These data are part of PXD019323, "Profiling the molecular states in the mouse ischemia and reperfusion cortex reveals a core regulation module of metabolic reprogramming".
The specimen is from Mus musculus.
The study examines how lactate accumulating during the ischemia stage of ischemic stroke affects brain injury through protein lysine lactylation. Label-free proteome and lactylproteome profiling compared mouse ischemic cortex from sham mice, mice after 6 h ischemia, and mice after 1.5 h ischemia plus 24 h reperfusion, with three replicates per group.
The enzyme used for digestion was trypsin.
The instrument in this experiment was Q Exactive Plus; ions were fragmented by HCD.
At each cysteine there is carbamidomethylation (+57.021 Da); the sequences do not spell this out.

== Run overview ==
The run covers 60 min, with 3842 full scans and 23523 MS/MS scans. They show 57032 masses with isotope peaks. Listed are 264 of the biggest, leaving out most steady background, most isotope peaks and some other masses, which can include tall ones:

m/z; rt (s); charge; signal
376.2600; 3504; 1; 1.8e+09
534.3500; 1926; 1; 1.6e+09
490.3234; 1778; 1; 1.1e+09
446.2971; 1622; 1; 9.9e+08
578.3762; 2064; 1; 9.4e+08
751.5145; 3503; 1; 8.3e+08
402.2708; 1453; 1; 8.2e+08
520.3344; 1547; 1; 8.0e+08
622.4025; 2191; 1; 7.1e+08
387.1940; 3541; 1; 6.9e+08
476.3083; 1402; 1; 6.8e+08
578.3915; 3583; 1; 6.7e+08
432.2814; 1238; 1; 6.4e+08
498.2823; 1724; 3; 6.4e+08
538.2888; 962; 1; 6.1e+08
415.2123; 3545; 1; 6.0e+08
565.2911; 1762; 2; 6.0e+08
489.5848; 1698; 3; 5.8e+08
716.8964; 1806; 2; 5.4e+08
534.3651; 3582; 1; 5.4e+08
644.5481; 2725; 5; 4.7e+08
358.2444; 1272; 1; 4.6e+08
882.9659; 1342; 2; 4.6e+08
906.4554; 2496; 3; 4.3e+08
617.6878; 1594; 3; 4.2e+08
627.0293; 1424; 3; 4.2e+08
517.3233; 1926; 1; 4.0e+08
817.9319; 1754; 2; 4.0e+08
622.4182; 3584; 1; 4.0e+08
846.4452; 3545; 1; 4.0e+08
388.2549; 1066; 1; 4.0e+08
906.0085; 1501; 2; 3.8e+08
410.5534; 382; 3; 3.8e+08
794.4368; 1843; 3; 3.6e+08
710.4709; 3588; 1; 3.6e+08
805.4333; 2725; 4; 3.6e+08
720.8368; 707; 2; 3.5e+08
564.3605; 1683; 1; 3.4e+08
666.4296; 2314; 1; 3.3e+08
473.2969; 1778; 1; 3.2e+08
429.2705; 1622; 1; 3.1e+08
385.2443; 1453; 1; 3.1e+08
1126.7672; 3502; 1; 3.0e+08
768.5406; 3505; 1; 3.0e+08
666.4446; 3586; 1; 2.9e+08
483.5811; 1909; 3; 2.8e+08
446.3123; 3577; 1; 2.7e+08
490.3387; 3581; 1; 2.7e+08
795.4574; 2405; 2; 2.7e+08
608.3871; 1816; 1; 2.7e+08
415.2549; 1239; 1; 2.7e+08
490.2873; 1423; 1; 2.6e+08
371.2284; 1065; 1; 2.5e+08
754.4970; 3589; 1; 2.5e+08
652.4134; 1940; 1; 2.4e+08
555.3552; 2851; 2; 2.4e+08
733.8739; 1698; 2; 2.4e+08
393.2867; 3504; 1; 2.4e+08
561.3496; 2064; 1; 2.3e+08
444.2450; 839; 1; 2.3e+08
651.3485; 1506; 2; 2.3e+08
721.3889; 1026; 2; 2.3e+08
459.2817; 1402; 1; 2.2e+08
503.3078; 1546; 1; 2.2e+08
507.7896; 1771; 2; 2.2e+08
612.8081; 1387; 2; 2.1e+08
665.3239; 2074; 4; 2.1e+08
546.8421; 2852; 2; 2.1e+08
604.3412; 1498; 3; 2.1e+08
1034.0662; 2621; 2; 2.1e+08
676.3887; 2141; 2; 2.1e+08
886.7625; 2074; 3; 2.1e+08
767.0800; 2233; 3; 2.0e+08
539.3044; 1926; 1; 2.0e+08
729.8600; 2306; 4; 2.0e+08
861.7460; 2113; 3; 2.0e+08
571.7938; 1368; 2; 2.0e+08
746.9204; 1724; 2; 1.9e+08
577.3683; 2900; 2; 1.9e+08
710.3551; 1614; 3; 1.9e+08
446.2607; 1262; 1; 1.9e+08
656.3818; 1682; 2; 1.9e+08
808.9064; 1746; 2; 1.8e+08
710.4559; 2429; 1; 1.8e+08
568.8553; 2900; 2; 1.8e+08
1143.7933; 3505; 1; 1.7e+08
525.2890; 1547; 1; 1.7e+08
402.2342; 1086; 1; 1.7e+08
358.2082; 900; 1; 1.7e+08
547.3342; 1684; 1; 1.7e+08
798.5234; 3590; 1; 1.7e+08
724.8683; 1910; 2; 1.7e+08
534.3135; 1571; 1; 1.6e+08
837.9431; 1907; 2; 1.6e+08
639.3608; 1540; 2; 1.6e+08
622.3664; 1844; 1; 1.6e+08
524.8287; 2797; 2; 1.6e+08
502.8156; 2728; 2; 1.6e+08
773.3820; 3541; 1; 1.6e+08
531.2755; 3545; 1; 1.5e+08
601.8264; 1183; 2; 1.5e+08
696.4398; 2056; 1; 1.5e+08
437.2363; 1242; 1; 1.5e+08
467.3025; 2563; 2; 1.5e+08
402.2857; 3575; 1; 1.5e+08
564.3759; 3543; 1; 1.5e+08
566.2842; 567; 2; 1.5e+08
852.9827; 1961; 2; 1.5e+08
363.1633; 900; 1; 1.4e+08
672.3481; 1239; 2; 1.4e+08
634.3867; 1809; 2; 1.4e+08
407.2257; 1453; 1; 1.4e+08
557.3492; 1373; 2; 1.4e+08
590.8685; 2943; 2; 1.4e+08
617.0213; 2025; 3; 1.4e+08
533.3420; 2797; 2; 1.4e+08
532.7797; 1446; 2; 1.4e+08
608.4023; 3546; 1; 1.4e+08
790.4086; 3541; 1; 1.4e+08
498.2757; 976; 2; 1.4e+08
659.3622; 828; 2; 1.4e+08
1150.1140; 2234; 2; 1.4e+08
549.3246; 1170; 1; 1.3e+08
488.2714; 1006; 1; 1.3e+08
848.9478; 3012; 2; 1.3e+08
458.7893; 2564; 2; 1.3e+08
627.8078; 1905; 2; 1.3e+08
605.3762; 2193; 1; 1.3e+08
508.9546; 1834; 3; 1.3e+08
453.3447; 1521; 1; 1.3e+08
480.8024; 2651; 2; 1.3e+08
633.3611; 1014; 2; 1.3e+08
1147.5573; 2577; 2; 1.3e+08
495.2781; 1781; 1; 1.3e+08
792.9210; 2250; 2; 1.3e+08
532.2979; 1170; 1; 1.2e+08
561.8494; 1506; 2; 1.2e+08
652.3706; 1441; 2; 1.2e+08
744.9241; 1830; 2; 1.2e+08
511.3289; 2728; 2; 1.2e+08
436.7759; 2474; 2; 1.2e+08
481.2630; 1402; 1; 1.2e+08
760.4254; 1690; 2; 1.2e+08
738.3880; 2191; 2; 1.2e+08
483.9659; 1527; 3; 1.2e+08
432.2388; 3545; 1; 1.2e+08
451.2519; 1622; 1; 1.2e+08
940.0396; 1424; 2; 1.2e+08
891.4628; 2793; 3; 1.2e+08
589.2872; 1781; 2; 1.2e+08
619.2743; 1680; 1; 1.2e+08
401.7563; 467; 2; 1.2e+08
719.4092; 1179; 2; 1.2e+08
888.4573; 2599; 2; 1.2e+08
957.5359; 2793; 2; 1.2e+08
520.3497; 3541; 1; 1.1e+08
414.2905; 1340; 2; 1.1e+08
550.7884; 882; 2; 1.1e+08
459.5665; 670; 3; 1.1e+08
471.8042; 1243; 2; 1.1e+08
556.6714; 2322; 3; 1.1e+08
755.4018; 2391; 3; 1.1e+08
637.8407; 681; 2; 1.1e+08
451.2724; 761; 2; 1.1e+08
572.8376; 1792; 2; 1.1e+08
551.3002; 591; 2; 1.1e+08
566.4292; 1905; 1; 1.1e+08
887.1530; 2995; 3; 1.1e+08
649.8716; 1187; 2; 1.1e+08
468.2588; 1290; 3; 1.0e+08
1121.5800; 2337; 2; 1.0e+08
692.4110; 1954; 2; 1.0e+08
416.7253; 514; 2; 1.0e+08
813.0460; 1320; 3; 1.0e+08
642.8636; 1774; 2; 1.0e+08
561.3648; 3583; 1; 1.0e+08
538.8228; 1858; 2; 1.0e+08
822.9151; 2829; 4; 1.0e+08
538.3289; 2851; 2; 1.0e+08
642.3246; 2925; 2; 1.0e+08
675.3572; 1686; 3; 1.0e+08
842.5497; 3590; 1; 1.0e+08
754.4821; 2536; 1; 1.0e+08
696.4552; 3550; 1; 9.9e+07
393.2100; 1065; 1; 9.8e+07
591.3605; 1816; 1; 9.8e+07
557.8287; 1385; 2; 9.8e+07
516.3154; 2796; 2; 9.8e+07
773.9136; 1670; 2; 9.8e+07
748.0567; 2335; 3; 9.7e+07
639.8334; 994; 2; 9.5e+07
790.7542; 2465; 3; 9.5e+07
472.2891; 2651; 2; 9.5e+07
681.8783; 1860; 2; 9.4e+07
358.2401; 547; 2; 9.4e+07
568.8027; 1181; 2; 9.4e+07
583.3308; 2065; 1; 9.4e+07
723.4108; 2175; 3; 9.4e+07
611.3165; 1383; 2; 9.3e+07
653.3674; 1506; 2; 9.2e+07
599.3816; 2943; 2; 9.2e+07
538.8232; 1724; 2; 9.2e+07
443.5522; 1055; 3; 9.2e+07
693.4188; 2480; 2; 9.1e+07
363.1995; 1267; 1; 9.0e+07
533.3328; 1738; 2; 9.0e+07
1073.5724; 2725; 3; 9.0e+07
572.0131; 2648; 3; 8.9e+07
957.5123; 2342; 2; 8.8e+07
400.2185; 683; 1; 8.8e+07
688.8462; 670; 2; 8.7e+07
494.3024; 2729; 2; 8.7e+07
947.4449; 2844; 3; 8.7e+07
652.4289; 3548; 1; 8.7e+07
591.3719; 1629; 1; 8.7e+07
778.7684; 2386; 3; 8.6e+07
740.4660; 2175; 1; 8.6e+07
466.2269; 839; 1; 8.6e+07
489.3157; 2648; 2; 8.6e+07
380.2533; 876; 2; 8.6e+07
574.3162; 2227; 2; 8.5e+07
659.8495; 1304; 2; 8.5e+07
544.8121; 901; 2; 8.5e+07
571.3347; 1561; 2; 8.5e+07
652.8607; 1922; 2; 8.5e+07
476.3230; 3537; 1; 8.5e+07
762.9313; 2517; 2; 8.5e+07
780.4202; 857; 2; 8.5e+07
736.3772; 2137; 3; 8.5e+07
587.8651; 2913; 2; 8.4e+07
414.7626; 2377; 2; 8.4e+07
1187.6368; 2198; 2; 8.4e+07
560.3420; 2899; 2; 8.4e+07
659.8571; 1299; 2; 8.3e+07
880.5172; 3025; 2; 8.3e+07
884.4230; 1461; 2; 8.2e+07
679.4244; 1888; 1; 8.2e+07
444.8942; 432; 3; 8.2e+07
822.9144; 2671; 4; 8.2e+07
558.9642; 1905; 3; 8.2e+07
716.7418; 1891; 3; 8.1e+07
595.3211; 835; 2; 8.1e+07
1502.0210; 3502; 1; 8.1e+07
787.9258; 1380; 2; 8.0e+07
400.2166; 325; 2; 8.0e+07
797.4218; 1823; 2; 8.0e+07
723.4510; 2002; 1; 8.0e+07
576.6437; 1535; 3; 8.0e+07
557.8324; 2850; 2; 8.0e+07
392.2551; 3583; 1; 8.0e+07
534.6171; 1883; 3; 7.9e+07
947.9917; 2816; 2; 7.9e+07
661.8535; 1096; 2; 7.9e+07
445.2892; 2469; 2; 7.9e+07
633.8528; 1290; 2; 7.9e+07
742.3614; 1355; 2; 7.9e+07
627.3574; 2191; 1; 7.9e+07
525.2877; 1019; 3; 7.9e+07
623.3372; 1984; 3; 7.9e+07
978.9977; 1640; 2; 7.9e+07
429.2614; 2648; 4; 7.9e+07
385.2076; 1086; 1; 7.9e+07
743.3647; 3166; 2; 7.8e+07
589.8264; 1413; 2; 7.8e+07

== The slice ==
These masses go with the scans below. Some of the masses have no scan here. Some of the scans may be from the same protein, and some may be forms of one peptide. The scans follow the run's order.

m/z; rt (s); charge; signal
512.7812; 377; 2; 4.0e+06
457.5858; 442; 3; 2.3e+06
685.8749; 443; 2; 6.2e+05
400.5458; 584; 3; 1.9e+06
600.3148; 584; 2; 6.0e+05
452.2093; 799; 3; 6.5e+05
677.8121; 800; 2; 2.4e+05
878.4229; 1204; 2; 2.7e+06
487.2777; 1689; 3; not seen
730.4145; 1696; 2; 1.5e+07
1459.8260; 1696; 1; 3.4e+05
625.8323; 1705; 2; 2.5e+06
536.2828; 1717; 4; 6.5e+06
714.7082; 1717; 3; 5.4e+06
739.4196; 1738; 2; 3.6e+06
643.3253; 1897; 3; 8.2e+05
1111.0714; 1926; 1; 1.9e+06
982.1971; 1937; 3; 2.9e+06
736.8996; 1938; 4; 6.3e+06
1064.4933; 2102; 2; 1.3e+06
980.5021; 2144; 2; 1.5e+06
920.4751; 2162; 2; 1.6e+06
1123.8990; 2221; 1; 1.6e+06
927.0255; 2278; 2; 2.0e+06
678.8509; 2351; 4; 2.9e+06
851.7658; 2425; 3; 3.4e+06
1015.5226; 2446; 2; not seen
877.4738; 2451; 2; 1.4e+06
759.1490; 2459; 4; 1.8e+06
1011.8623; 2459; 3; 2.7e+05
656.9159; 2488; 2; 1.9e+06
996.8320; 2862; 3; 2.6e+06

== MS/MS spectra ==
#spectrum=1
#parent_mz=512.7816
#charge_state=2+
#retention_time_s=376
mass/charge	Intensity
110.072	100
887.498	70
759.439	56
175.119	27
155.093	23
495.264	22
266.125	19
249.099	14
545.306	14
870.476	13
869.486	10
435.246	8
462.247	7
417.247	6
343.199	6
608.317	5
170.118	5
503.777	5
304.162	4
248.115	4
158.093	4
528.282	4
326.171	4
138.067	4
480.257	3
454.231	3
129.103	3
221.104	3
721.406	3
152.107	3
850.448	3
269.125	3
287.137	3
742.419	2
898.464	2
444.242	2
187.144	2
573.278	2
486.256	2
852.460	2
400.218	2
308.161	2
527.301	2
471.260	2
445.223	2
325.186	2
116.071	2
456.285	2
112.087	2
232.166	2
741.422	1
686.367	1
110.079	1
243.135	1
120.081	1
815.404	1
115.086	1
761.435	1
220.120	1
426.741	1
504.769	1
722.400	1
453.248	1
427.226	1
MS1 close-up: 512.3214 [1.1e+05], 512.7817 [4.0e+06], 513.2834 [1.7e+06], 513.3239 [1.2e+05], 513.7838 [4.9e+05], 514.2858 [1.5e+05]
Possible sequences:
1) HQK[hydroxyisobutyryl]QLER | probable
Source protein: Ezrin (Ezr, P26040) (or a close relative)
Interpreted peaks: 175.12 y1, 304.16 y2, 417.25 y3, 545.31 y4, 759.44 y5, 887.50 y6, 266.13 b2, 480.26 b3, 608.32 b4, 721.41 b5, 850.45 b6, 158.09 y1-NH3, 287.14 y2-NH3, 400.22 y3-NH3, 528.28 y4-NH3, 741.42 y5-H2O, 869.49 y6-H2O, 870.48 y6-NH3, 435.25 y6-H2O(2+), 248.12 b2-H2O, 249.10 b2-NH3, 462.25 b3-H2O, 503.78 p-H2O(2+), 243.14 int(LE), 343.20 int(QK[hydroxyisobutyryl]), 456.29 int(K[hydroxyisobutyryl]QL), 471.26 int(QK[hydroxyisobutyryl]Q), 110.07 imm H, 112.09 imm R-NH3

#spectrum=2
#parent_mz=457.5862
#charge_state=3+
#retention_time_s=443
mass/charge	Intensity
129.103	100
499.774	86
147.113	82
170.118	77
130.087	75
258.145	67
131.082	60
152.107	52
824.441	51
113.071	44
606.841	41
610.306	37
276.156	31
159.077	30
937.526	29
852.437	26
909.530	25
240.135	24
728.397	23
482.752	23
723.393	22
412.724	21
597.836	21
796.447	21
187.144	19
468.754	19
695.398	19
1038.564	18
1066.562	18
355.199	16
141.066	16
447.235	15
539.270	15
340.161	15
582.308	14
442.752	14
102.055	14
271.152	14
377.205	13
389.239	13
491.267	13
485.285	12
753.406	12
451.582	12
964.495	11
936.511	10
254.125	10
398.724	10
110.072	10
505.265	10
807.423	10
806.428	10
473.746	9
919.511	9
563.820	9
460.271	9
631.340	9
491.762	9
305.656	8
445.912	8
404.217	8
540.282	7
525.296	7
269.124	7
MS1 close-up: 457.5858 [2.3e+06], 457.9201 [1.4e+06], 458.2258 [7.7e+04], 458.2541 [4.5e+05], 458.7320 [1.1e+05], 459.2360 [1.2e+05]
Possible sequences:
1) GTK[hydroxyisobutyryl]NRPGNALEK | probable
Source protein: Cytochrome b-c1 complex subunit 1, mitochondrial (Uqcrc1, Q9CZ13)
Interpreted peaks: 147.11 y1, 276.16 y2, 389.24 y3, 460.27 y4, 631.34 y6, 728.40 y7, 442.75 y8(2+), 499.77 y9(2+), 606.84 y10(2+), 159.08 b2, 491.76 b9(2+), 129.10 y1-H2O, 130.09 y1-NH3, 258.15 y2-H2O, 491.27 y9-NH3(2+), 597.84 y10-H2O(2+), 141.07 b2-H2O, 355.20 b3-H2O, 447.24 b8-H2O(2+), 964.50 b9-H2O, 482.75 b9-H2O(2+), 131.08 a2, 451.58 p-H2O(3+), 269.12 int(PGN), 271.15 int(NR), 340.16 int(PGNA), 485.29 int(K[hydroxyisobutyryl]NR), 102.06 imm E

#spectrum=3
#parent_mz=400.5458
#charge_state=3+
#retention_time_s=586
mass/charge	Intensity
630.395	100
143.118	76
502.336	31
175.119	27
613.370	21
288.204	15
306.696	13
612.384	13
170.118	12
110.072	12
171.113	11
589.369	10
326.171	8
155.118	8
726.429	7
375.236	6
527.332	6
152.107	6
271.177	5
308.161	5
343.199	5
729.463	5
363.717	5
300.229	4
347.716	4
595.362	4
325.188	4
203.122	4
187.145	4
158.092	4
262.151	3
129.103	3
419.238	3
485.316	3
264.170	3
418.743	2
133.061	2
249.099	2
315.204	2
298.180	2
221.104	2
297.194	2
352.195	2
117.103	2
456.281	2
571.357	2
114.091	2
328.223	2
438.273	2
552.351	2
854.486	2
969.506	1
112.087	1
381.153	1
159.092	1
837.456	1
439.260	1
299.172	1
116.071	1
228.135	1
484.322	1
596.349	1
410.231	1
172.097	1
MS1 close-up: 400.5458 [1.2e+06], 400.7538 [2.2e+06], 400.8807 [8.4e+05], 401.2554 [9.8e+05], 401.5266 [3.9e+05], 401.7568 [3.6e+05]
Possible sequences:
1) VMDQHK[hydroxyisobutyryl]LSR | probable
Source protein: Ezrin (Ezr, P26040)
Interpreted peaks: 175.12 y1, 262.15 y2, 375.24 y3, 589.37 y4, 726.43 y5, 363.72 y5(2+), 854.49 y6, 969.51 y7, 158.09 y1-NH3, 571.36 y4-H2O, 837.46 y6-NH3, 418.74 y6-H2O(2+), 203.12 a2, 110.07 imm H, 112.09 imm R-NH3

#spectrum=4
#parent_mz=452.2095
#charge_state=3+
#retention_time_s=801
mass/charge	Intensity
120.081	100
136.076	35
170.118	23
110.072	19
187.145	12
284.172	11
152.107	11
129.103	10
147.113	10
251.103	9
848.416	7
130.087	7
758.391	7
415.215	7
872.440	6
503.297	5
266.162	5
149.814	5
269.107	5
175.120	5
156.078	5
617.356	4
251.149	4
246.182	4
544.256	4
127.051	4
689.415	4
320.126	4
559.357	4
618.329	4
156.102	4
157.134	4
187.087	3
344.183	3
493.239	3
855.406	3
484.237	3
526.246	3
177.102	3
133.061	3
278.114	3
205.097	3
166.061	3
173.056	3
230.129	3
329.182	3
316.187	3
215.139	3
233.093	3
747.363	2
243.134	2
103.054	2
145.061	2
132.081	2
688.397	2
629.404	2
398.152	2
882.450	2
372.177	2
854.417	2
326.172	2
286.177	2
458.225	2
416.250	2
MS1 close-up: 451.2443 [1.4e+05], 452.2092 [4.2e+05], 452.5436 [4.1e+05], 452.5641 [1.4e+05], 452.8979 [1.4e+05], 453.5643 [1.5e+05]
Possible sequences:
1) FGDYNK[hydroxyisobutyryl]EMHK | probable
Source protein: Ezrin (Ezr, P26040)
Interpreted peaks: 147.11 y1, 284.17 y2, 415.22 y3, 544.26 y4, 758.39 y5, 872.44 y6, 205.10 b2, 320.13 b3, 129.10 y1-H2O, 130.09 y1-NH3, 266.16 y2-H2O, 526.25 y4-H2O, 854.42 y6-H2O, 855.41 y6-NH3, 187.09 b2-H2O, 177.10 a2, 145.06 int(GD-CO), 173.06 int(GD), 269.11 int(MH), 278.11 int(YN), 316.19 int(K[hydroxyisobutyryl]E-CO), 326.17 int(K[hydroxyisobutyryl]E-H2O), 329.18 int(NK[hydroxyisobutyryl]), 344.18 int(K[hydroxyisobutyryl]E), 398.15 int(EMH), 458.23 int(NK[hydroxyisobutyryl]E), 110.07 imm H, 120.08 imm F, 136.08 imm Y

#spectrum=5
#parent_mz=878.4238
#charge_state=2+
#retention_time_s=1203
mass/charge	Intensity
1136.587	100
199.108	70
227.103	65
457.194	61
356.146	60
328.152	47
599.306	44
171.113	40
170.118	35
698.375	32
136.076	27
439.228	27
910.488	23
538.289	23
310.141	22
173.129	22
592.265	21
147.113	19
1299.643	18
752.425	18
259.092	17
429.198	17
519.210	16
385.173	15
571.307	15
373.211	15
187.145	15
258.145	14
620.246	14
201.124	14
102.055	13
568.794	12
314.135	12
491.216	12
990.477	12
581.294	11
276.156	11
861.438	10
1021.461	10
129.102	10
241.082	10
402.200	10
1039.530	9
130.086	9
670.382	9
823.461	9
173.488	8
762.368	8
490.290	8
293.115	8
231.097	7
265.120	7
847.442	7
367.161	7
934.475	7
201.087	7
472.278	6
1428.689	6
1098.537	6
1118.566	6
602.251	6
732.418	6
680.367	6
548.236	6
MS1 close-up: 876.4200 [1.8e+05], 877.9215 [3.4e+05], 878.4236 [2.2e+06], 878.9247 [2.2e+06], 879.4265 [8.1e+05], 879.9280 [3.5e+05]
Possible sequences:
1) TPEEYPESAK[hydroxyisobutyryl]VYEK | probable
Source protein: N(G),N(G)-dimethylarginine dimethylaminohydrolase 1 (Ddah1, Q9CWS0)
Interpreted peaks: 147.11 y1, 276.16 y2, 538.29 y4, 752.43 y5, 823.46 y6, 910.49 y7, 1039.53 y8, 1136.59 y9, 568.79 y9(2+), 1299.64 y10, 1428.69 y11, 199.11 b2, 328.15 b3, 457.19 b4, 129.10 y1-H2O, 130.09 y1-NH3, 258.15 y2-H2O, 1118.57 y9-H2O, 310.14 b3-H2O, 602.25 b5-H2O, 171.11 a2, 429.20 a4, 227.10 int(PE), 231.10 int(EE-CO), 241.08 int(EE-H2O), 259.09 int(EE), 265.12 int(EY-CO), 293.12 int(EY), 314.14 int(PES), 356.15 int(PEE), 373.21 int(SAK[hydroxyisobutyryl]), 385.17 int(PESA), 472.28 int(SAK[hydroxyisobutyryl]V), 519.21 int(PEEY), 599.31 int(PESAK[hydroxyisobutyryl]), 698.38 int(PESAK[hydroxyisobutyryl]V), 102.06 imm E, 136.08 imm Y

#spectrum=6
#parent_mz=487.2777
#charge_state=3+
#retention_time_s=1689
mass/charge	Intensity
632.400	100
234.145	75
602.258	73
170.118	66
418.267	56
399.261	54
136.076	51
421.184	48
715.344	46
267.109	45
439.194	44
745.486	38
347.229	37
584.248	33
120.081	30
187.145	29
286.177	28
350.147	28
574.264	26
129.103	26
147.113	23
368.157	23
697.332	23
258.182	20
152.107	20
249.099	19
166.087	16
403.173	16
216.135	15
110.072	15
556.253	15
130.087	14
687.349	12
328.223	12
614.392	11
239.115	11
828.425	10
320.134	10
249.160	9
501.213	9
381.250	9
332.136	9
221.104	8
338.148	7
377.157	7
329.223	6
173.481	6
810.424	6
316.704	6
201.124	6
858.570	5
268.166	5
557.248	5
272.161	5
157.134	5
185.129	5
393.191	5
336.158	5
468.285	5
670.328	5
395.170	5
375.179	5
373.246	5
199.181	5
Possible sequences:
1) EHTAYLIK[hydroxyisobutyryl]ALSK | probable
Source protein: Cytochrome b-c1 complex subunit 1, mitochondrial (Uqcrc1, Q9CZ13)
Interpreted peaks: 147.11 y1, 234.15 y2, 347.23 y3, 418.27 y4, 632.40 y5, 316.70 y5(2+), 745.49 y6, 373.25 y6(2+), 858.57 y7, 267.11 b2, 368.16 b3, 439.19 b4, 602.26 b5, 715.34 b6, 828.43 b7, 129.10 y1-H2O, 130.09 y1-NH3, 216.14 y2-H2O, 329.22 y3-H2O, 201.12 y4-NH3(2+), 614.39 y5-H2O, 249.10 b2-H2O, 350.15 b3-H2O, 421.18 b4-H2O, 584.25 b5-H2O, 697.33 b6-H2O, 810.42 b7-H2O, 239.12 a2, 574.26 a5, 687.35 a6, 157.13 int(AL-CO), 185.13 int(AL), 258.18 int(K[hydroxyisobutyryl]A-CO), 272.16 int(ALS), 286.18 int(K[hydroxyisobutyryl]A), 328.22 int(IK[hydroxyisobutyryl]), 336.16 int(TAY), 399.26 int(IK[hydroxyisobutyryl]A), 110.07 imm H, 136.08 imm Y

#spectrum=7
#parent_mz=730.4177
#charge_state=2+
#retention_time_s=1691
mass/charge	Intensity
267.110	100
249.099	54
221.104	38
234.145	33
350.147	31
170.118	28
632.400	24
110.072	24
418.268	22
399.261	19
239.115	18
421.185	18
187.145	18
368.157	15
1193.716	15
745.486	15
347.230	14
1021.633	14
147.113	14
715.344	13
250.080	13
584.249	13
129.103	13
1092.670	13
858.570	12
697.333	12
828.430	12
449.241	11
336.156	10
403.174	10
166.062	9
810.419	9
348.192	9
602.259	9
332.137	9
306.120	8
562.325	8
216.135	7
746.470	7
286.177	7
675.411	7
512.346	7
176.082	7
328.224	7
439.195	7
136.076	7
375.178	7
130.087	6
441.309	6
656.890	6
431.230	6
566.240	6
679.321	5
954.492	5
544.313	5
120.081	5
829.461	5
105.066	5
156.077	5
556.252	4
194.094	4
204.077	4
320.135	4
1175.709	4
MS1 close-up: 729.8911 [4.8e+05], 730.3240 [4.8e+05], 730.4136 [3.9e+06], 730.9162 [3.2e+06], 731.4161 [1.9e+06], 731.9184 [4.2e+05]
Same neutral mass as scan 6, in a different charge state and at about the same time. The peaks in common include that scan's b7, y1, y2, y3, y4, y5, y6 and y7.
Possible sequences:
1) EHTAYLIK[hydroxyisobutyryl]ALSK | probable
Source protein: Cytochrome b-c1 complex subunit 1, mitochondrial (Uqcrc1, Q9CZ13)
Interpreted peaks: 147.11 y1, 234.15 y2, 347.23 y3, 418.27 y4, 632.40 y5, 745.49 y6, 858.57 y7, 1021.63 y8, 1092.67 y9, 1193.72 y10, 267.11 b2, 368.16 b3, 439.20 b4, 602.26 b5, 715.34 b6, 828.43 b7, 129.10 y1-H2O, 130.09 y1-NH3, 216.14 y2-H2O, 1175.71 y10-H2O, 656.89 y11-H2O(2+), 249.10 b2-H2O, 350.15 b3-H2O, 421.19 b4-H2O, 584.25 b5-H2O, 697.33 b6-H2O, 810.42 b7-H2O, 239.12 a2, 286.18 int(K[hydroxyisobutyryl]A), 328.22 int(IK[hydroxyisobutyryl]), 336.16 int(TAY), 348.19 int(AYL), 399.26 int(IK[hydroxyisobutyryl]A), 441.31 int(LIK[hydroxyisobutyryl]), 449.24 int(TAYL), 512.35 int(LIK[hydroxyisobutyryl]A), 110.07 imm H, 136.08 imm Y

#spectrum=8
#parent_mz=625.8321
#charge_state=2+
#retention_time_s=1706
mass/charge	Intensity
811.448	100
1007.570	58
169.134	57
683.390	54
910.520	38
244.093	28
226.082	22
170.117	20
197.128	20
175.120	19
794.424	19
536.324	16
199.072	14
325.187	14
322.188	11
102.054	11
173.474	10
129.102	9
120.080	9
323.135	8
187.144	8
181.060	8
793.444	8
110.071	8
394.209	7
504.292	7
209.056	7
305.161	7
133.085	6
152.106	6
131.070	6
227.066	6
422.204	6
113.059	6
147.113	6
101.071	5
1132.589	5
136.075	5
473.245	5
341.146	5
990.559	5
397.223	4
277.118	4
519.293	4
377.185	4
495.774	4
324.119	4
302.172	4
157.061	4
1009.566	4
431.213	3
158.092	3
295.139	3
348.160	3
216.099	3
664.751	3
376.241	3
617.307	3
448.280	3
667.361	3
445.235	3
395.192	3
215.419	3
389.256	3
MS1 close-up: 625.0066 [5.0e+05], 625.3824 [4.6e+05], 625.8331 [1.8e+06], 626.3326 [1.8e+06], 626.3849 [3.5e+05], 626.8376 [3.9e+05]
Possible sequences:
1) ENPVQFK[hydroxyisobutyryl]FR | probable
Source protein: Ezrin (Ezr, P26040)
Interpreted peaks: 175.12 y1, 322.19 y2, 536.32 y3, 683.39 y4, 811.45 y5, 910.52 y6, 1007.57 y7, 504.29 y7(2+), 244.09 b2, 341.15 b3, 158.09 y1-NH3, 305.16 y2-NH3, 519.29 y3-NH3, 794.42 y5-NH3, 495.77 y7-NH3(2+), 226.08 b2-H2O, 227.07 b2-NH3, 323.14 b3-H2O, 324.12 b3-NH3, 422.20 b4-H2O, 102.05 a1, 216.10 a2, 169.13 int(PV-CO), 197.13 int(PV), 325.19 int(PVQ), 101.07 imm Q, 120.08 imm F

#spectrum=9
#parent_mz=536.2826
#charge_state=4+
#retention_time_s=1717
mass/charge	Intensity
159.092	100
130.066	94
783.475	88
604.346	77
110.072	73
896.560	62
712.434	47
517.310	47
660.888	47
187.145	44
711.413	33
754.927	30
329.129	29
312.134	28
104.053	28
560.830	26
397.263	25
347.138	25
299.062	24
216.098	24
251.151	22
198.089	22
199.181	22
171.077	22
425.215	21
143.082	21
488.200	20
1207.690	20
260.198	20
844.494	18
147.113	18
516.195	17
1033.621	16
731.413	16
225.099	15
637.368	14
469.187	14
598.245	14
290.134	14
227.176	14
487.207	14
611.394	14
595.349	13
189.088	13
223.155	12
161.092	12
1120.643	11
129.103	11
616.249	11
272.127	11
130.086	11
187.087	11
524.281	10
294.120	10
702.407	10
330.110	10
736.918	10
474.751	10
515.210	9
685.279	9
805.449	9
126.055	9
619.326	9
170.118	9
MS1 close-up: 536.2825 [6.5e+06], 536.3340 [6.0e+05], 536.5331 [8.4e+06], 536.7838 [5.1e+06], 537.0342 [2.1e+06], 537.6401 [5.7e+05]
Possible sequences:
1) QSMWTSTISSHLATK[hydroxyisobutyryl]HLK | probable
Source protein: Dihydropteridine reductase (Qdpr, Q8BVI4)
Interpreted peaks: 147.11 y1, 260.20 y2, 397.26 y3, 611.39 y4, 712.43 y5, 783.48 y6, 896.56 y7, 1033.62 y8, 517.31 y8(2+), 1120.64 y9, 560.83 y9(2+), 1207.69 y10, 604.35 y10(2+), 660.89 y11(2+), 711.41 y12(2+), 754.93 y13(2+), 805.45 y14(2+), 216.10 b2, 347.14 b3, 129.10 y1-H2O, 130.09 y1-NH3, 595.35 y10-H2O(2+), 702.41 y12-H2O(2+), 198.09 b2-H2O, 329.13 b3-H2O, 330.11 b3-NH3, 515.21 b4-H2O, 516.20 b4-NH3, 616.25 b5-H2O, 161.09 int(TS-CO), 171.08 int(TS-H2O), 189.09 int(TS), 223.16 int(HL-CO), 225.10 int(SH), 251.15 int(HL), 272.13 int(TST-H2O), 290.13 int(TST), 294.12 int(SSH-H2O), 312.13 int(SSH), 425.22 int(ISSH), 524.28 int(ATK[hydroxyisobutyryl]H), 104.05 imm M, 110.07 imm H, 159.09 imm W

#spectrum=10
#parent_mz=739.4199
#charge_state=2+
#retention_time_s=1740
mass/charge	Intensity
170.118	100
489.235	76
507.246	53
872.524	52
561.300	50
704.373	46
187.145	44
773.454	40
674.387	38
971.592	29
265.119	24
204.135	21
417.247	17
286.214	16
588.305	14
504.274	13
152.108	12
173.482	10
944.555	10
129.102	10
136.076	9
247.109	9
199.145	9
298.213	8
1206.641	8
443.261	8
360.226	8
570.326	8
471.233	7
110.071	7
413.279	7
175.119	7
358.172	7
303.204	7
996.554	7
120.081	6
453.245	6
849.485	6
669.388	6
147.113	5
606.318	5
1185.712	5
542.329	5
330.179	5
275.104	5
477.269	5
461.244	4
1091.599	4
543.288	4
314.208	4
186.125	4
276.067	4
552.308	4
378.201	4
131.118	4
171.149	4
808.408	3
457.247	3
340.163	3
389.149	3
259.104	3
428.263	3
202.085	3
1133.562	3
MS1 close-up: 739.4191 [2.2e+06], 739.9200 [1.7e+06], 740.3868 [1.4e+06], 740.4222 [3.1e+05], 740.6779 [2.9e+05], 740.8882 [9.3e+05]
Possible sequences:
1) EYK[hydroxyisobutyryl]VVVLGSGGVGK | probable
Source protein: Ras-related protein Rap-2a (Rap2a, Q80ZJ1) (or a close relative)
Interpreted peaks: 147.11 y1, 204.14 y2, 303.20 y3, 360.23 y4, 417.25 y5, 561.30 y7, 674.39 y8, 773.45 y9, 872.52 y10, 971.59 y11, 507.25 b3, 606.32 b4, 129.10 y1-H2O, 186.13 y2-H2O, 543.29 y7-H2O, 275.10 b2-H2O, 489.24 b3-H2O, 588.31 b4-H2O, 265.12 a2, 171.15 int(VV-CO), 199.15 int(VV), 202.09 int(GSG), 259.10 int(GSGG), 286.21 int(K[hydroxyisobutyryl]V-CO), 298.21 int(VVV), 314.21 int(K[hydroxyisobutyryl]V), 378.20 int(YK[hydroxyisobutyryl]), 413.28 int(K[hydroxyisobutyryl]VV), 477.27 int(YK[hydroxyisobutyryl]V), 136.08 imm Y

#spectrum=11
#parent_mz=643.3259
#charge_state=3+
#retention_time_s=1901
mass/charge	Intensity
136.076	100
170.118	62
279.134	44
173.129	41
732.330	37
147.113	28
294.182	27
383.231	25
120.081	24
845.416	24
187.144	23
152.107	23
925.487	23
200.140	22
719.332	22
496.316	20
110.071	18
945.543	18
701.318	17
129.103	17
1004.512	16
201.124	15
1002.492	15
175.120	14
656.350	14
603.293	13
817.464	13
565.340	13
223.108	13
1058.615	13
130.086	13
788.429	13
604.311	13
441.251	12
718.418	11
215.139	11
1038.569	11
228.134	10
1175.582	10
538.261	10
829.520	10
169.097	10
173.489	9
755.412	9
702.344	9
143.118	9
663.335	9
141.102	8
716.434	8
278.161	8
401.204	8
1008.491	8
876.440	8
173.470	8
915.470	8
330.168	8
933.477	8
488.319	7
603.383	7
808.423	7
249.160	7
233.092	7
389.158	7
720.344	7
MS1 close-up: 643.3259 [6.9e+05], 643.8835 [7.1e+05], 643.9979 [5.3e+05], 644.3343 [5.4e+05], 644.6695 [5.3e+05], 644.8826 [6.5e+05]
Possible sequences:
1) LEGFHTQISK[hydroxyisobutyryl]YFSER | uncertain
Source protein: Proteasome activator complex subunit 1 (Psme1, P97371), if the peptide is right
Interpreted peaks: 175.12 y1, 538.26 y4, 701.32 y5, 915.47 y6, 1002.49 y7, 215.14 a2, 110.07 imm H, 120.08 imm F, 136.08 imm Y

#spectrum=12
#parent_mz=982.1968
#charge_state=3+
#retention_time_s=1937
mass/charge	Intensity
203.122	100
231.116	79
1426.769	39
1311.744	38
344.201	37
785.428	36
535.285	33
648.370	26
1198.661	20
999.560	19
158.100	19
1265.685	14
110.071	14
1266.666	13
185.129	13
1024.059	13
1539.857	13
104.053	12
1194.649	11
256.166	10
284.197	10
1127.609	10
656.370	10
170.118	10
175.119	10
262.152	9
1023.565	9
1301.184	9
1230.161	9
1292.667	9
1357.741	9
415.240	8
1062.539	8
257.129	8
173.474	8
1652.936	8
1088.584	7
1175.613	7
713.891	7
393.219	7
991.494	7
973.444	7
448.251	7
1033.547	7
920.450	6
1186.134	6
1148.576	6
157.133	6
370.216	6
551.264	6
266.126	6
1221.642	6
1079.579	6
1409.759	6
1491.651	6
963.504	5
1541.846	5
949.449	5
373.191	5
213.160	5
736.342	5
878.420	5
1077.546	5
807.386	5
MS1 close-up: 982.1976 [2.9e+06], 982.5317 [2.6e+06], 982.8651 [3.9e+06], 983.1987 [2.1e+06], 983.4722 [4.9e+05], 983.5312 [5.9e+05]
Possible sequences:
1) MVLAAAGGVEHQQLLDLAQK[hydroxyisobutyryl]HLSSVSR | probable
Source protein: Cytochrome b-c1 complex subunit 1, mitochondrial (Uqcrc1, Q9CZ13)
Interpreted peaks: 175.12 y1, 262.15 y2, 448.25 y4, 535.29 y5, 648.37 y6, 785.43 y7, 393.22 y7(2+), 999.56 y8, 1127.61 y9, 1198.66 y10, 1311.74 y11, 656.37 y11(2+), 1426.77 y12, 713.89 y12(2+), 1539.86 y13, 1652.94 y14, 1023.57 y17(2+), 1194.65 y21(2+), 1230.16 y22(2+), 1265.69 y23(2+), 1301.18 y24(2+), 1357.74 y25(2+), 231.12 b2, 344.20 b3, 415.24 b4, 1409.76 y12-NH3, 1079.58 y18-NH3(2+), 1186.13 y21-NH3(2+), 1221.64 y22-NH3(2+), 203.12 a2, 157.13 int(LA-CO), 185.13 int(LA), 213.16 int(VL), 256.17 int(LAA), 266.13 int(HQ), 284.20 int(VLA), 104.05 imm M, 110.07 imm H, 1024.06 y17(2+) isotope

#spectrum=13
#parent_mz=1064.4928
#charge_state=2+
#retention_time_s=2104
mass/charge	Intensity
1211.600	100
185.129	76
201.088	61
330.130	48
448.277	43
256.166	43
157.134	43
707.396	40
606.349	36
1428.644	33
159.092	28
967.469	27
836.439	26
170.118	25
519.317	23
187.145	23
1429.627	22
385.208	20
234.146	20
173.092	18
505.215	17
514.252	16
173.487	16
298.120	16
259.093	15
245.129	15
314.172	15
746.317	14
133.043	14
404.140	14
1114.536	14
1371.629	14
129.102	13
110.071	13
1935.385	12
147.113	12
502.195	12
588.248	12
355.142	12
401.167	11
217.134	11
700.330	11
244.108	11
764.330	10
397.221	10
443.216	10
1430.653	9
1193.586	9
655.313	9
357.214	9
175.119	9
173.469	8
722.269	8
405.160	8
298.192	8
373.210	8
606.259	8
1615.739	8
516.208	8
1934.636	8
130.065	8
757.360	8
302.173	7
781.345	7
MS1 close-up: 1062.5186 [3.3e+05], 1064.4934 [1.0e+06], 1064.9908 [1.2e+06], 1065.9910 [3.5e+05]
Possible sequences:
1) ALAEEWGCPFMETSAK[hydroxyisobutyryl]SK | probable
Source protein: Ras-related protein Rap-2a (Rap2a, Q80ZJ1)
Interpreted peaks: 147.11 y1, 234.15 y2, 448.28 y3, 519.32 y4, 606.35 y5, 707.40 y6, 836.44 y7, 967.47 y8, 1114.54 y9, 1211.60 y10, 1371.63 y11, 1428.64 y12, 185.13 b2, 256.17 b3, 385.21 b4, 514.25 b5, 700.33 b6, 757.36 b7, 129.10 y1-H2O, 1193.59 y10-H2O, 157.13 a2, 357.21 a4, 173.09 int(AE-CO), 201.09 int(AE), 217.13 int(PF-CO), 244.11 int(WG), 245.13 int(PF), 259.09 int(EE), 302.17 int(K[hydroxyisobutyryl]S), 314.17 int(LAE), 330.13 int(AEE), 373.21 int(SAK[hydroxyisobutyryl]), 404.14 int(WGC), 405.16 int(CPF), 443.22 int(LAEE), 502.20 int(EEWG), 505.22 int(PFME), 516.21 int(AEEW), 606.26 int(PFMET), 133.04 imm C(cam), 159.09 imm W

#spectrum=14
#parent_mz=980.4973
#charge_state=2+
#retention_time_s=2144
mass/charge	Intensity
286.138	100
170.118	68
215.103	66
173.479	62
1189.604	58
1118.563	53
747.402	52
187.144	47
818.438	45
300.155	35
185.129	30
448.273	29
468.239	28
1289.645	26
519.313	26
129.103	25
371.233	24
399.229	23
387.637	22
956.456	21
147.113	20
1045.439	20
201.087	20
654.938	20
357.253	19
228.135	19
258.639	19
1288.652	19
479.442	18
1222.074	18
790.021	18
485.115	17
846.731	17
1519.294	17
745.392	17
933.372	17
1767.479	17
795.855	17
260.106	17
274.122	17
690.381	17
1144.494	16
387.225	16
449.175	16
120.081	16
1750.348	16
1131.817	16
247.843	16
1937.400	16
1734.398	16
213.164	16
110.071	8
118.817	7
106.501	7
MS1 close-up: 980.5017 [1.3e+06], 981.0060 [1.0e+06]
Possible sequences:
1) VDAILCVAGGWAGGNAK[hydroxyisobutyryl]SK | probable
Source protein: Dihydropteridine reductase (Qdpr, Q8BVI4)
Interpreted peaks: 147.11 y1, 448.27 y3, 519.31 y4, 690.38 y6, 747.40 y7, 818.44 y8, 1118.56 y11, 1189.60 y12, 1288.65 y13, 215.10 b2, 286.14 b3, 399.23 b4, 129.10 y1-H2O, 228.14 int(VAG), 300.16 int(DAI), 1289.65 y13 isotope

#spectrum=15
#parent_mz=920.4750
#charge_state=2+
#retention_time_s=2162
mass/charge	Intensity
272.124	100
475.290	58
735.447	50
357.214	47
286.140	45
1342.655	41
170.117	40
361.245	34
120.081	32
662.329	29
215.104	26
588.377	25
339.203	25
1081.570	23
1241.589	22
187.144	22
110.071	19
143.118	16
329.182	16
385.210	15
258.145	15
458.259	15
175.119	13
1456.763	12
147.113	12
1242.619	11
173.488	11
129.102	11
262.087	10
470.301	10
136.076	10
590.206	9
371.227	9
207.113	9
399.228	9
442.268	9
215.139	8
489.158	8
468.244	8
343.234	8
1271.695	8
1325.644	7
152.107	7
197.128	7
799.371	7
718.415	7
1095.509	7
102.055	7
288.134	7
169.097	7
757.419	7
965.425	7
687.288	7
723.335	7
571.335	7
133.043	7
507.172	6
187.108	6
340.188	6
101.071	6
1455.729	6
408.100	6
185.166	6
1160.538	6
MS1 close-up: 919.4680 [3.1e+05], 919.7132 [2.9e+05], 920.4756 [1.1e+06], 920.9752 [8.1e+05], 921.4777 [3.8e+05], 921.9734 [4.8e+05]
Possible sequences:
1) VDGLLTCCSVFINK[hydroxyisobutyryl]K | probable
Source protein: N(G),N(G)-dimethylarginine dimethylaminohydrolase 1 (Ddah1, Q9CWS0)
Interpreted peaks: 147.11 y1, 361.25 y2, 475.29 y3, 588.38 y4, 735.45 y5, 1081.57 y8, 1241.59 y9, 1342.66 y10, 1455.73 y11, 215.10 b2, 272.12 b3, 385.21 b4, 129.10 y1-H2O, 343.23 y2-H2O, 458.26 y3-NH3, 718.42 y5-NH3, 1325.64 y10-NH3, 187.11 a2, 357.21 a4, 187.14 int(LT-CO), 197.13 int(LT-H2O), 215.14 int(LT), 262.09 int(TC), 286.14 int(DGL), 329.18 int(NK[hydroxyisobutyryl]), 399.23 int(DGLL), 408.10 int(CCS), 442.27 int(INK[hydroxyisobutyryl]), 507.17 int(CCSV), 120.08 imm F, 133.04 imm C(cam)

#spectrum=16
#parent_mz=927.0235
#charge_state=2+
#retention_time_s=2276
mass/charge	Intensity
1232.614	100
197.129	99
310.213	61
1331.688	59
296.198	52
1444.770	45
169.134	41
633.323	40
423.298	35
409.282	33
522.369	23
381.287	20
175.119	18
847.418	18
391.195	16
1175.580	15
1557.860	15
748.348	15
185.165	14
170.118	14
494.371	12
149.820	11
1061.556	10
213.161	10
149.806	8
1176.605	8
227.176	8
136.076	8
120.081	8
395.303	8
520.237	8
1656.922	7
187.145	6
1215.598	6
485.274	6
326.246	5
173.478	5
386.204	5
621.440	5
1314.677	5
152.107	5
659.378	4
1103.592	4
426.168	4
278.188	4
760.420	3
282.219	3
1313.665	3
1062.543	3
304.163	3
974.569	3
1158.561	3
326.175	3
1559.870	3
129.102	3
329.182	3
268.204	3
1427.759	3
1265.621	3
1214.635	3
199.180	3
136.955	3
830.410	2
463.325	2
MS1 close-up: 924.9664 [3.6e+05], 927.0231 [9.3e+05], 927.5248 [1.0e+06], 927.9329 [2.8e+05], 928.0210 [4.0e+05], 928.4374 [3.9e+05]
Possible sequences:
1) VPVILVGNK[hydroxyisobutyryl]VDLESER | probable
Source protein: Ras-related protein Rap-2a (Rap2a, Q80ZJ1)
Interpreted peaks: 175.12 y1, 304.16 y2, 391.20 y3, 520.24 y4, 633.32 y5, 748.35 y6, 847.42 y7, 1061.56 y8, 1232.61 y10, 1331.69 y11, 1444.77 y12, 1557.86 y13, 1656.92 y14, 197.13 b2, 296.20 b3, 409.28 b4, 522.37 b5, 621.44 b6, 1158.56 y9-NH3, 1215.60 y10-NH3, 1313.67 y11-H2O, 278.19 b3-H2O, 169.13 a2, 268.20 a3, 381.29 a4, 494.37 a5, 185.17 int(VI-CO), 199.18 int(IL-CO), 213.16 int(VI), 227.18 int(IL), 310.21 int(PVI), 326.25 int(VIL), 329.18 int(NK[hydroxyisobutyryl]), 386.20 int(GNK[hydroxyisobutyryl]), 423.30 int(PVIL), 485.27 int(VGNK[hydroxyisobutyryl]), 1314.68 y11-H2O isotope

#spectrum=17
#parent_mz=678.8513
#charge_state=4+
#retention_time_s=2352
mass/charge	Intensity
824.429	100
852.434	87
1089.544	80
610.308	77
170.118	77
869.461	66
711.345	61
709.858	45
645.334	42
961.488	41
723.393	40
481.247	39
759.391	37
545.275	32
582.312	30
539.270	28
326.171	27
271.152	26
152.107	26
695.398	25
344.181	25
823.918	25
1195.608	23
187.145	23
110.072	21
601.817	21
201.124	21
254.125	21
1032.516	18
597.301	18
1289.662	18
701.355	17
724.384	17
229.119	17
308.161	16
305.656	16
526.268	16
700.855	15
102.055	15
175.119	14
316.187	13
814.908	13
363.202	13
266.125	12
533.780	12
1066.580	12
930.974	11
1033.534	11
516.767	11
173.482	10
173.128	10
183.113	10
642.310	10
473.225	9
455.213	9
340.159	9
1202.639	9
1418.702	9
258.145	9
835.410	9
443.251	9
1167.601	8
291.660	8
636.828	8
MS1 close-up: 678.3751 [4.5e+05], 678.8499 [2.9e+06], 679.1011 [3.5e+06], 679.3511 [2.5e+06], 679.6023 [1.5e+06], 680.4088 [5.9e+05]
Possible sequences:
1) NRPGNALEK[hydroxyisobutyryl]EVESIGAHLNAYSTR | probable
Source protein: Cytochrome b-c1 complex subunit 1, mitochondrial (Uqcrc1, Q9CZ13)
Interpreted peaks: 175.12 y1, 363.20 y3, 526.27 y4, 597.30 y5, 711.35 y6, 824.43 y7, 961.49 y8, 481.25 y8(2+), 1032.52 y9, 516.77 y9(2+), 1089.54 y10, 545.28 y10(2+), 1202.64 y11, 601.82 y11(2+), 1289.66 y12, 645.33 y12(2+), 1418.70 y13, 709.86 y13(2+), 759.39 y14(2+), 823.92 y15(2+), 930.97 y16(2+), 271.15 b2, 539.27 b5, 610.31 b6, 305.66 b6(2+), 723.39 b7, 852.43 b8, 1066.58 b9, 533.78 b9(2+), 1195.61 b10, 636.83 y12-NH3(2+), 700.86 y13-H2O(2+), 814.91 y15-H2O(2+), 254.13 b2-NH3, 835.41 b8-NH3, 582.31 a6, 695.40 a7, 173.13 int(SI-CO), 183.11 int(SI-H2O), 201.12 int(SI), 229.12 int(EV), 258.15 int(SIG), 266.13 int(GAH), 316.19 int(EK[hydroxyisobutyryl]-CO), 326.17 int(EK[hydroxyisobutyryl]-H2O), 344.18 int(EK[hydroxyisobutyryl]), 443.25 int(K[hydroxyisobutyryl]EV), 455.21 int(EK[hydroxyisobutyryl]E-H2O), 473.23 int(EK[hydroxyisobutyryl]E), 102.06 imm E, 110.07 imm H, 701.36 y13-H2O(2+) isotope

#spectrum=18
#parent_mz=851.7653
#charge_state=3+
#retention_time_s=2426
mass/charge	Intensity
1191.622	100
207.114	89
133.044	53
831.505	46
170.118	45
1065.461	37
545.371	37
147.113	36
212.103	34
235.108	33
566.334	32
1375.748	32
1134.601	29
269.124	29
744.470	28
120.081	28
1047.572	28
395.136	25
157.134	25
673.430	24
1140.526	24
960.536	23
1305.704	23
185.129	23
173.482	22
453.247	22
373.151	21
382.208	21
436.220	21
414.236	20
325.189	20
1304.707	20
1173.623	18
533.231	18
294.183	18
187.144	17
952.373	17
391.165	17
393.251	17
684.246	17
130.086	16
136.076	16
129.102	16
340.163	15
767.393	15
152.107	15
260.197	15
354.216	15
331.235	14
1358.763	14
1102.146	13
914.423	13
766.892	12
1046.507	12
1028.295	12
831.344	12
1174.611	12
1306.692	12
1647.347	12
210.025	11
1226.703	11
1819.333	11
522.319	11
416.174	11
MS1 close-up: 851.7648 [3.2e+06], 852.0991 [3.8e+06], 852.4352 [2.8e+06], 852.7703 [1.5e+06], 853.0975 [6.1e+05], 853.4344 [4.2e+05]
Possible sequences:
1) SFCSMAGPNLIAIGSSESAQK[hydroxyisobutyryl]ALK | probable
Source protein: N(G),N(G)-dimethylarginine dimethylaminohydrolase 1 (Ddah1, Q9CWS0)
Interpreted peaks: 147.11 y1, 260.20 y2, 331.24 y3, 545.37 y4, 673.43 y5, 744.47 y6, 831.51 y7, 960.54 y8, 1047.57 y9, 1134.60 y10, 1191.62 y11, 1304.71 y12, 1375.75 y13, 235.11 b2, 395.14 b3, 684.25 b6, 952.37 b9, 1065.46 b10, 129.10 y1-H2O, 130.09 y1-NH3, 1173.62 y11-H2O, 1174.61 y11-NH3, 207.11 a2, 157.13 int(IA-CO), 185.13 int(IA), 212.10 int(PN), 269.12 int(GPN), 325.19 int(PNL), 340.16 int(AGPN), 382.21 int(GPNL), 414.24 int(AQK[hydroxyisobutyryl]), 120.08 imm F, 133.04 imm C(cam), 1305.70 y12 isotope

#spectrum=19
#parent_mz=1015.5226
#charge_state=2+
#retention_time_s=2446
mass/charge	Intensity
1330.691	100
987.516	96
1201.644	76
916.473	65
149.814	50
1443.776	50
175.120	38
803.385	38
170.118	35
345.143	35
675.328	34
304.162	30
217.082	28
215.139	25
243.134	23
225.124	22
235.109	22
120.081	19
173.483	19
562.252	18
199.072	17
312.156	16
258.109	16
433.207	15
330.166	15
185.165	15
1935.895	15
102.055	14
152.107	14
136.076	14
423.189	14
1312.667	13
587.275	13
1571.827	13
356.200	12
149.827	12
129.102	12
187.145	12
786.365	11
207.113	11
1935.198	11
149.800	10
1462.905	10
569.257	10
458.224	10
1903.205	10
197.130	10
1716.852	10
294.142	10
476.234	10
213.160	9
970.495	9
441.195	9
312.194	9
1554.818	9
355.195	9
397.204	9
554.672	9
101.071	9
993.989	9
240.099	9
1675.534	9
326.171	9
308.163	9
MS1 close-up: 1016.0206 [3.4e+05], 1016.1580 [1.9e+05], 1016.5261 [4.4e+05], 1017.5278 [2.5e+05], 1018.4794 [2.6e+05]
Possible sequences:
1) ELSEQIEK[hydroxyisobutyryl]ALQLEEER | probable
Source protein: Ezrin (Ezr, P26040)
Interpreted peaks: 175.12 y1, 304.16 y2, 433.21 y3, 562.25 y4, 675.33 y5, 803.39 y6, 916.47 y7, 987.52 y8, 1201.64 y9, 1330.69 y10, 1443.78 y11, 1571.83 y12, 243.13 b2, 330.17 b3, 587.28 b5, 786.37 y6-NH3, 970.50 y8-NH3, 1312.67 y10-H2O, 1554.82 y12-NH3, 225.12 b2-H2O, 312.16 b3-H2O, 441.20 b4-H2O, 569.26 b5-H2O, 102.06 a1, 215.14 a2, 199.07 int(SE-H2O), 217.08 int(SE), 240.10 int(EQ-H2O), 258.11 int(EQ), 345.14 int(SEQ), 458.22 int(LSEQ), 101.07 imm Q

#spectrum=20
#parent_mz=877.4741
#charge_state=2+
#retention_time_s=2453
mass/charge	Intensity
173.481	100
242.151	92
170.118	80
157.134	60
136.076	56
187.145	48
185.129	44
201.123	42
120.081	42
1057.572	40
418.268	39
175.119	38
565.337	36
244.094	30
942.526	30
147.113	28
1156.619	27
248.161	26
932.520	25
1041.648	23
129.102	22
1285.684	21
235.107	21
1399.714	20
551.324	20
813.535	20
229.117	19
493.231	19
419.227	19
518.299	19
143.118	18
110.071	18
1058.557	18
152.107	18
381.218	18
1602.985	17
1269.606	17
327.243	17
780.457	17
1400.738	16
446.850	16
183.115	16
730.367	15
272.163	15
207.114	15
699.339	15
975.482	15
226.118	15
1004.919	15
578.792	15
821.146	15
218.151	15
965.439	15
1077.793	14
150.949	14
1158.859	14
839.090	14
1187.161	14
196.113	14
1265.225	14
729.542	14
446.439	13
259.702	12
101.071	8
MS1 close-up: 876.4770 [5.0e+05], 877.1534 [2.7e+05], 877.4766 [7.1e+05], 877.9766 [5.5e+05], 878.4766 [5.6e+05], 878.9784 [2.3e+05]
Possible sequences:
1) ALGLNEVDYK[hydroxyisobutyryl]FGLTK | probable
Source protein: Unconventional myosin-VI (Myo6, Q64331)
Interpreted peaks: 147.11 y1, 248.16 y2, 418.27 y4, 565.34 y5, 942.53 y7, 1057.57 y8, 1156.62 y9, 1285.68 y10, 1399.71 y11, 185.13 b2, 242.15 b3, 975.48 b9, 129.10 y1-H2O, 157.13 a2, 272.16 int(GLT), 419.23 int(K[hydroxyisobutyryl]FG), 493.23 int(DYK[hydroxyisobutyryl]), 120.08 imm F, 136.08 imm Y

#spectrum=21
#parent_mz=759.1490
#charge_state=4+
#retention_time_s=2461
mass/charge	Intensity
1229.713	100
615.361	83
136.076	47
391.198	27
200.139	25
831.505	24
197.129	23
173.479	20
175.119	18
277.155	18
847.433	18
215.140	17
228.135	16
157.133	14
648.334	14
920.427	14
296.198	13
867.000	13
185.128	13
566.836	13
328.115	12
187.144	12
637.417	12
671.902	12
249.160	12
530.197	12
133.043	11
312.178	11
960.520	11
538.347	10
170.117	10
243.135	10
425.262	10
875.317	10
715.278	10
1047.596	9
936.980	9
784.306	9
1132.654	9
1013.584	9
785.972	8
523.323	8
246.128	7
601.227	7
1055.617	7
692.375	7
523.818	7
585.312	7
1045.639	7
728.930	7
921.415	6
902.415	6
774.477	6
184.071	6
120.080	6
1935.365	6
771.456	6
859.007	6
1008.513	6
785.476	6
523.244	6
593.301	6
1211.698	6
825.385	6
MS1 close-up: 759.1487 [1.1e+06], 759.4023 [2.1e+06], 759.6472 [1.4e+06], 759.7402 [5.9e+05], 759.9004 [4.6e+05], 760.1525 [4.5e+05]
Possible sequences:
1) LTVPDDMAANCIYLNIPSK[hydroxyisobutyryl]GHVLLHR | probable
Source protein: N(G),N(G)-dimethylarginine dimethylaminohydrolase 1 (Ddah1, Q9CWS0)
Interpreted peaks: 175.12 y1, 312.18 y2, 425.26 y3, 538.35 y4, 637.42 y5, 774.48 y6, 831.51 y7, 1045.64 y8, 523.32 y8(2+), 1132.65 y9, 566.84 y9(2+), 1229.71 y10, 615.36 y10(2+), 671.90 y11(2+), 728.93 y12(2+), 785.48 y13(2+), 867.00 y14(2+), 215.14 b2, 1211.70 y10-H2O, 197.13 b2-H2O, 296.20 b3-H2O, 825.39 b8-H2O, 187.14 a2, 200.14 int(LN-CO), 228.14 int(LN), 249.16 int(IY-CO), 277.16 int(IY), 328.12 int(PDD), 391.20 int(YLN), 530.20 int(PDDMA), 601.23 int(PDDMAA), 692.38 int(PSK[hydroxyisobutyryl]GHV), 133.04 imm C(cam), 136.08 imm Y, 785.97 y13(2+) isotope

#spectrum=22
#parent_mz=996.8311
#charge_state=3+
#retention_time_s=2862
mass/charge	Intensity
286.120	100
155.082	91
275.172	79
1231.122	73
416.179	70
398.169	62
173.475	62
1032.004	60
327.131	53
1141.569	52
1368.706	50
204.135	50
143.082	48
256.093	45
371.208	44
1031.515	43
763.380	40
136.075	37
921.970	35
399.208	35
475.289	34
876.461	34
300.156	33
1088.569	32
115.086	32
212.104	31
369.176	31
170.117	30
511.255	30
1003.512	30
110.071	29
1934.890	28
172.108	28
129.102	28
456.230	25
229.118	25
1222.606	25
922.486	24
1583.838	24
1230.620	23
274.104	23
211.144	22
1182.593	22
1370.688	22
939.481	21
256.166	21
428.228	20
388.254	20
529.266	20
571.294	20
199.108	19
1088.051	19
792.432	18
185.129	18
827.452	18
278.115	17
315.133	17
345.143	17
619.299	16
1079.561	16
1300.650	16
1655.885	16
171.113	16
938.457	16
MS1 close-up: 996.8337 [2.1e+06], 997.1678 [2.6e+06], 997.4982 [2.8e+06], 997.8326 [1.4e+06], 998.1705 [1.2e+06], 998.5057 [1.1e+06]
Possible sequences:
1) AALDGTPGMIGYGMAK[hydroxyisobutyryl]GAVHQLCQSLAGK | probable
Source protein: Dihydropteridine reductase (Qdpr, Q8BVI4)
Interpreted peaks: 204.14 y2, 275.17 y3, 388.25 y4, 475.29 y5, 763.38 y7, 876.46 y8, 1141.57 y10, 571.29 y10(2+), 1368.71 y13, 827.45 y15(2+), 1031.52 y19(2+), 1088.05 y20(2+), 1230.62 y23(2+), 143.08 b2, 256.17 b3, 529.27 b6, 129.10 y1-H2O, 1300.65 y25-H2O(2+), 511.26 b6-H2O, 115.09 a2, 256.09 int(DGT-H2O), 274.10 int(DGT), 278.12 int(GYG), 300.16 int(ALD), 399.21 int(PGMI), 456.23 int(PGMIG), 110.07 imm H, 136.08 imm Y

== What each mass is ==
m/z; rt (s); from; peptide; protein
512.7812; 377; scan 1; HQK[hydroxyisobutyryl]QLER; Ezr (or a close relative)
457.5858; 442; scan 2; GTK[hydroxyisobutyryl]NRPGNALEK; Uqcrc1
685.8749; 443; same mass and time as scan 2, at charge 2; GTK[hydroxyisobutyryl]NRPGNALEK; Uqcrc1
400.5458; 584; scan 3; VMDQHK[hydroxyisobutyryl]LSR; Ezr
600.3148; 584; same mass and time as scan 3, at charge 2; VMDQHK[hydroxyisobutyryl]LSR; Ezr
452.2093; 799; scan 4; FGDYNK[hydroxyisobutyryl]EMHK; Ezr
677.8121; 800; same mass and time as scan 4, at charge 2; FGDYNK[hydroxyisobutyryl]EMHK; Ezr
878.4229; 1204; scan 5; TPEEYPESAK[hydroxyisobutyryl]VYEK; Ddah1
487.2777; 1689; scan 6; EHTAYLIK[hydroxyisobutyryl]ALSK; Uqcrc1
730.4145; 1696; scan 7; EHTAYLIK[hydroxyisobutyryl]ALSK; Uqcrc1
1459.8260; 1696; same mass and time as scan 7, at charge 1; EHTAYLIK[hydroxyisobutyryl]ALSK; Uqcrc1
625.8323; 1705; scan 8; ENPVQFK[hydroxyisobutyryl]FR; Ezr
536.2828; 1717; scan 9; QSMWTSTISSHLATK[hydroxyisobutyryl]HLK; Qdpr
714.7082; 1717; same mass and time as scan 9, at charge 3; QSMWTSTISSHLATK[hydroxyisobutyryl]HLK; Qdpr
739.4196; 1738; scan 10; EYK[hydroxyisobutyryl]VVVLGSGGVGK; Rap2a (or a close relative)
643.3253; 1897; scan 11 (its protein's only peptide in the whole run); LEGFHTQISK[hydroxyisobutyryl]YFSER (only a guess); Psme1, if the peptide is right (rests on one peptide)
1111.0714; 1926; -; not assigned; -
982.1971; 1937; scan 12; MVLAAAGGVEHQQLLDLAQK[hydroxyisobutyryl]HLSSVSR; Uqcrc1
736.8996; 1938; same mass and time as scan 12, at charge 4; MVLAAAGGVEHQQLLDLAQK[hydroxyisobutyryl]HLSSVSR; Uqcrc1
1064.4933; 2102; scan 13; ALAEEWGCPFMETSAK[hydroxyisobutyryl]SK; Rap2a
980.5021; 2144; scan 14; VDAILCVAGGWAGGNAK[hydroxyisobutyryl]SK; Qdpr
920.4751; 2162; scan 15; VDGLLTCCSVFINK[hydroxyisobutyryl]K; Ddah1
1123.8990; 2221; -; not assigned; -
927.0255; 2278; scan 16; VPVILVGNK[hydroxyisobutyryl]VDLESER; Rap2a
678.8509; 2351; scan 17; NRPGNALEK[hydroxyisobutyryl]EVESIGAHLNAYSTR; Uqcrc1
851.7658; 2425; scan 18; SFCSMAGPNLIAIGSSESAQK[hydroxyisobutyryl]ALK; Ddah1
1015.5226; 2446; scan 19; ELSEQIEK[hydroxyisobutyryl]ALQLEEER; Ezr
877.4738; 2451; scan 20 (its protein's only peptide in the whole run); ALGLNEVDYK[hydroxyisobutyryl]FGLTK; Myo6 (rests on one peptide)
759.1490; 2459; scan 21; LTVPDDMAANCIYLNIPSK[hydroxyisobutyryl]GHVLLHR; Ddah1
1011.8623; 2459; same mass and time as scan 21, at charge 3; LTVPDDMAANCIYLNIPSK[hydroxyisobutyryl]GHVLLHR; Ddah1
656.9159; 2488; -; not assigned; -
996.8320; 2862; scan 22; AALDGTPGMIGYGMAK[hydroxyisobutyryl]GAVHQLCQSLAGK; Qdpr

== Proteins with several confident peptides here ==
- Scans 1, 3, 4, 8 and 19: 5 peptides of Ezrin (Ezr, P26040). These scans cover residues 73-81, 134-143, 157-165, 314-320 and 364-379 of its 586 residues. 1 of the peptides could also come from a close relative.
- Scans 2, 6, 7, 12 and 17: 4 peptides of Cytochrome b-c1 complex subunit 1, mitochondrial (Uqcrc1, Q9CZ13). These scans cover residues 100-138 and 229-255 of its 480 residues.
- Scans 5, 15, 18 and 21: 4 peptides of N(G),N(G)-dimethylarginine dimethylaminohydrolase 1 (Ddah1, Q9CWS0). These scans cover residues 176-199, 212-251 and 268-282 of its 285 residues.
- Scans 9, 14 and 22: 3 peptides of Dihydropteridine reductase (Qdpr, Q8BVI4). These scans cover residues 77-95, 107-124 and 136-164 of its 241 residues.
- Scans 10, 13 and 16: 3 peptides of Ras-related protein Rap-2a (Rap2a, Q80ZJ1). These scans cover residues 3-16, 109-124 and 133-150 of its 183 residues. 1 of the peptides could also come from a close relative.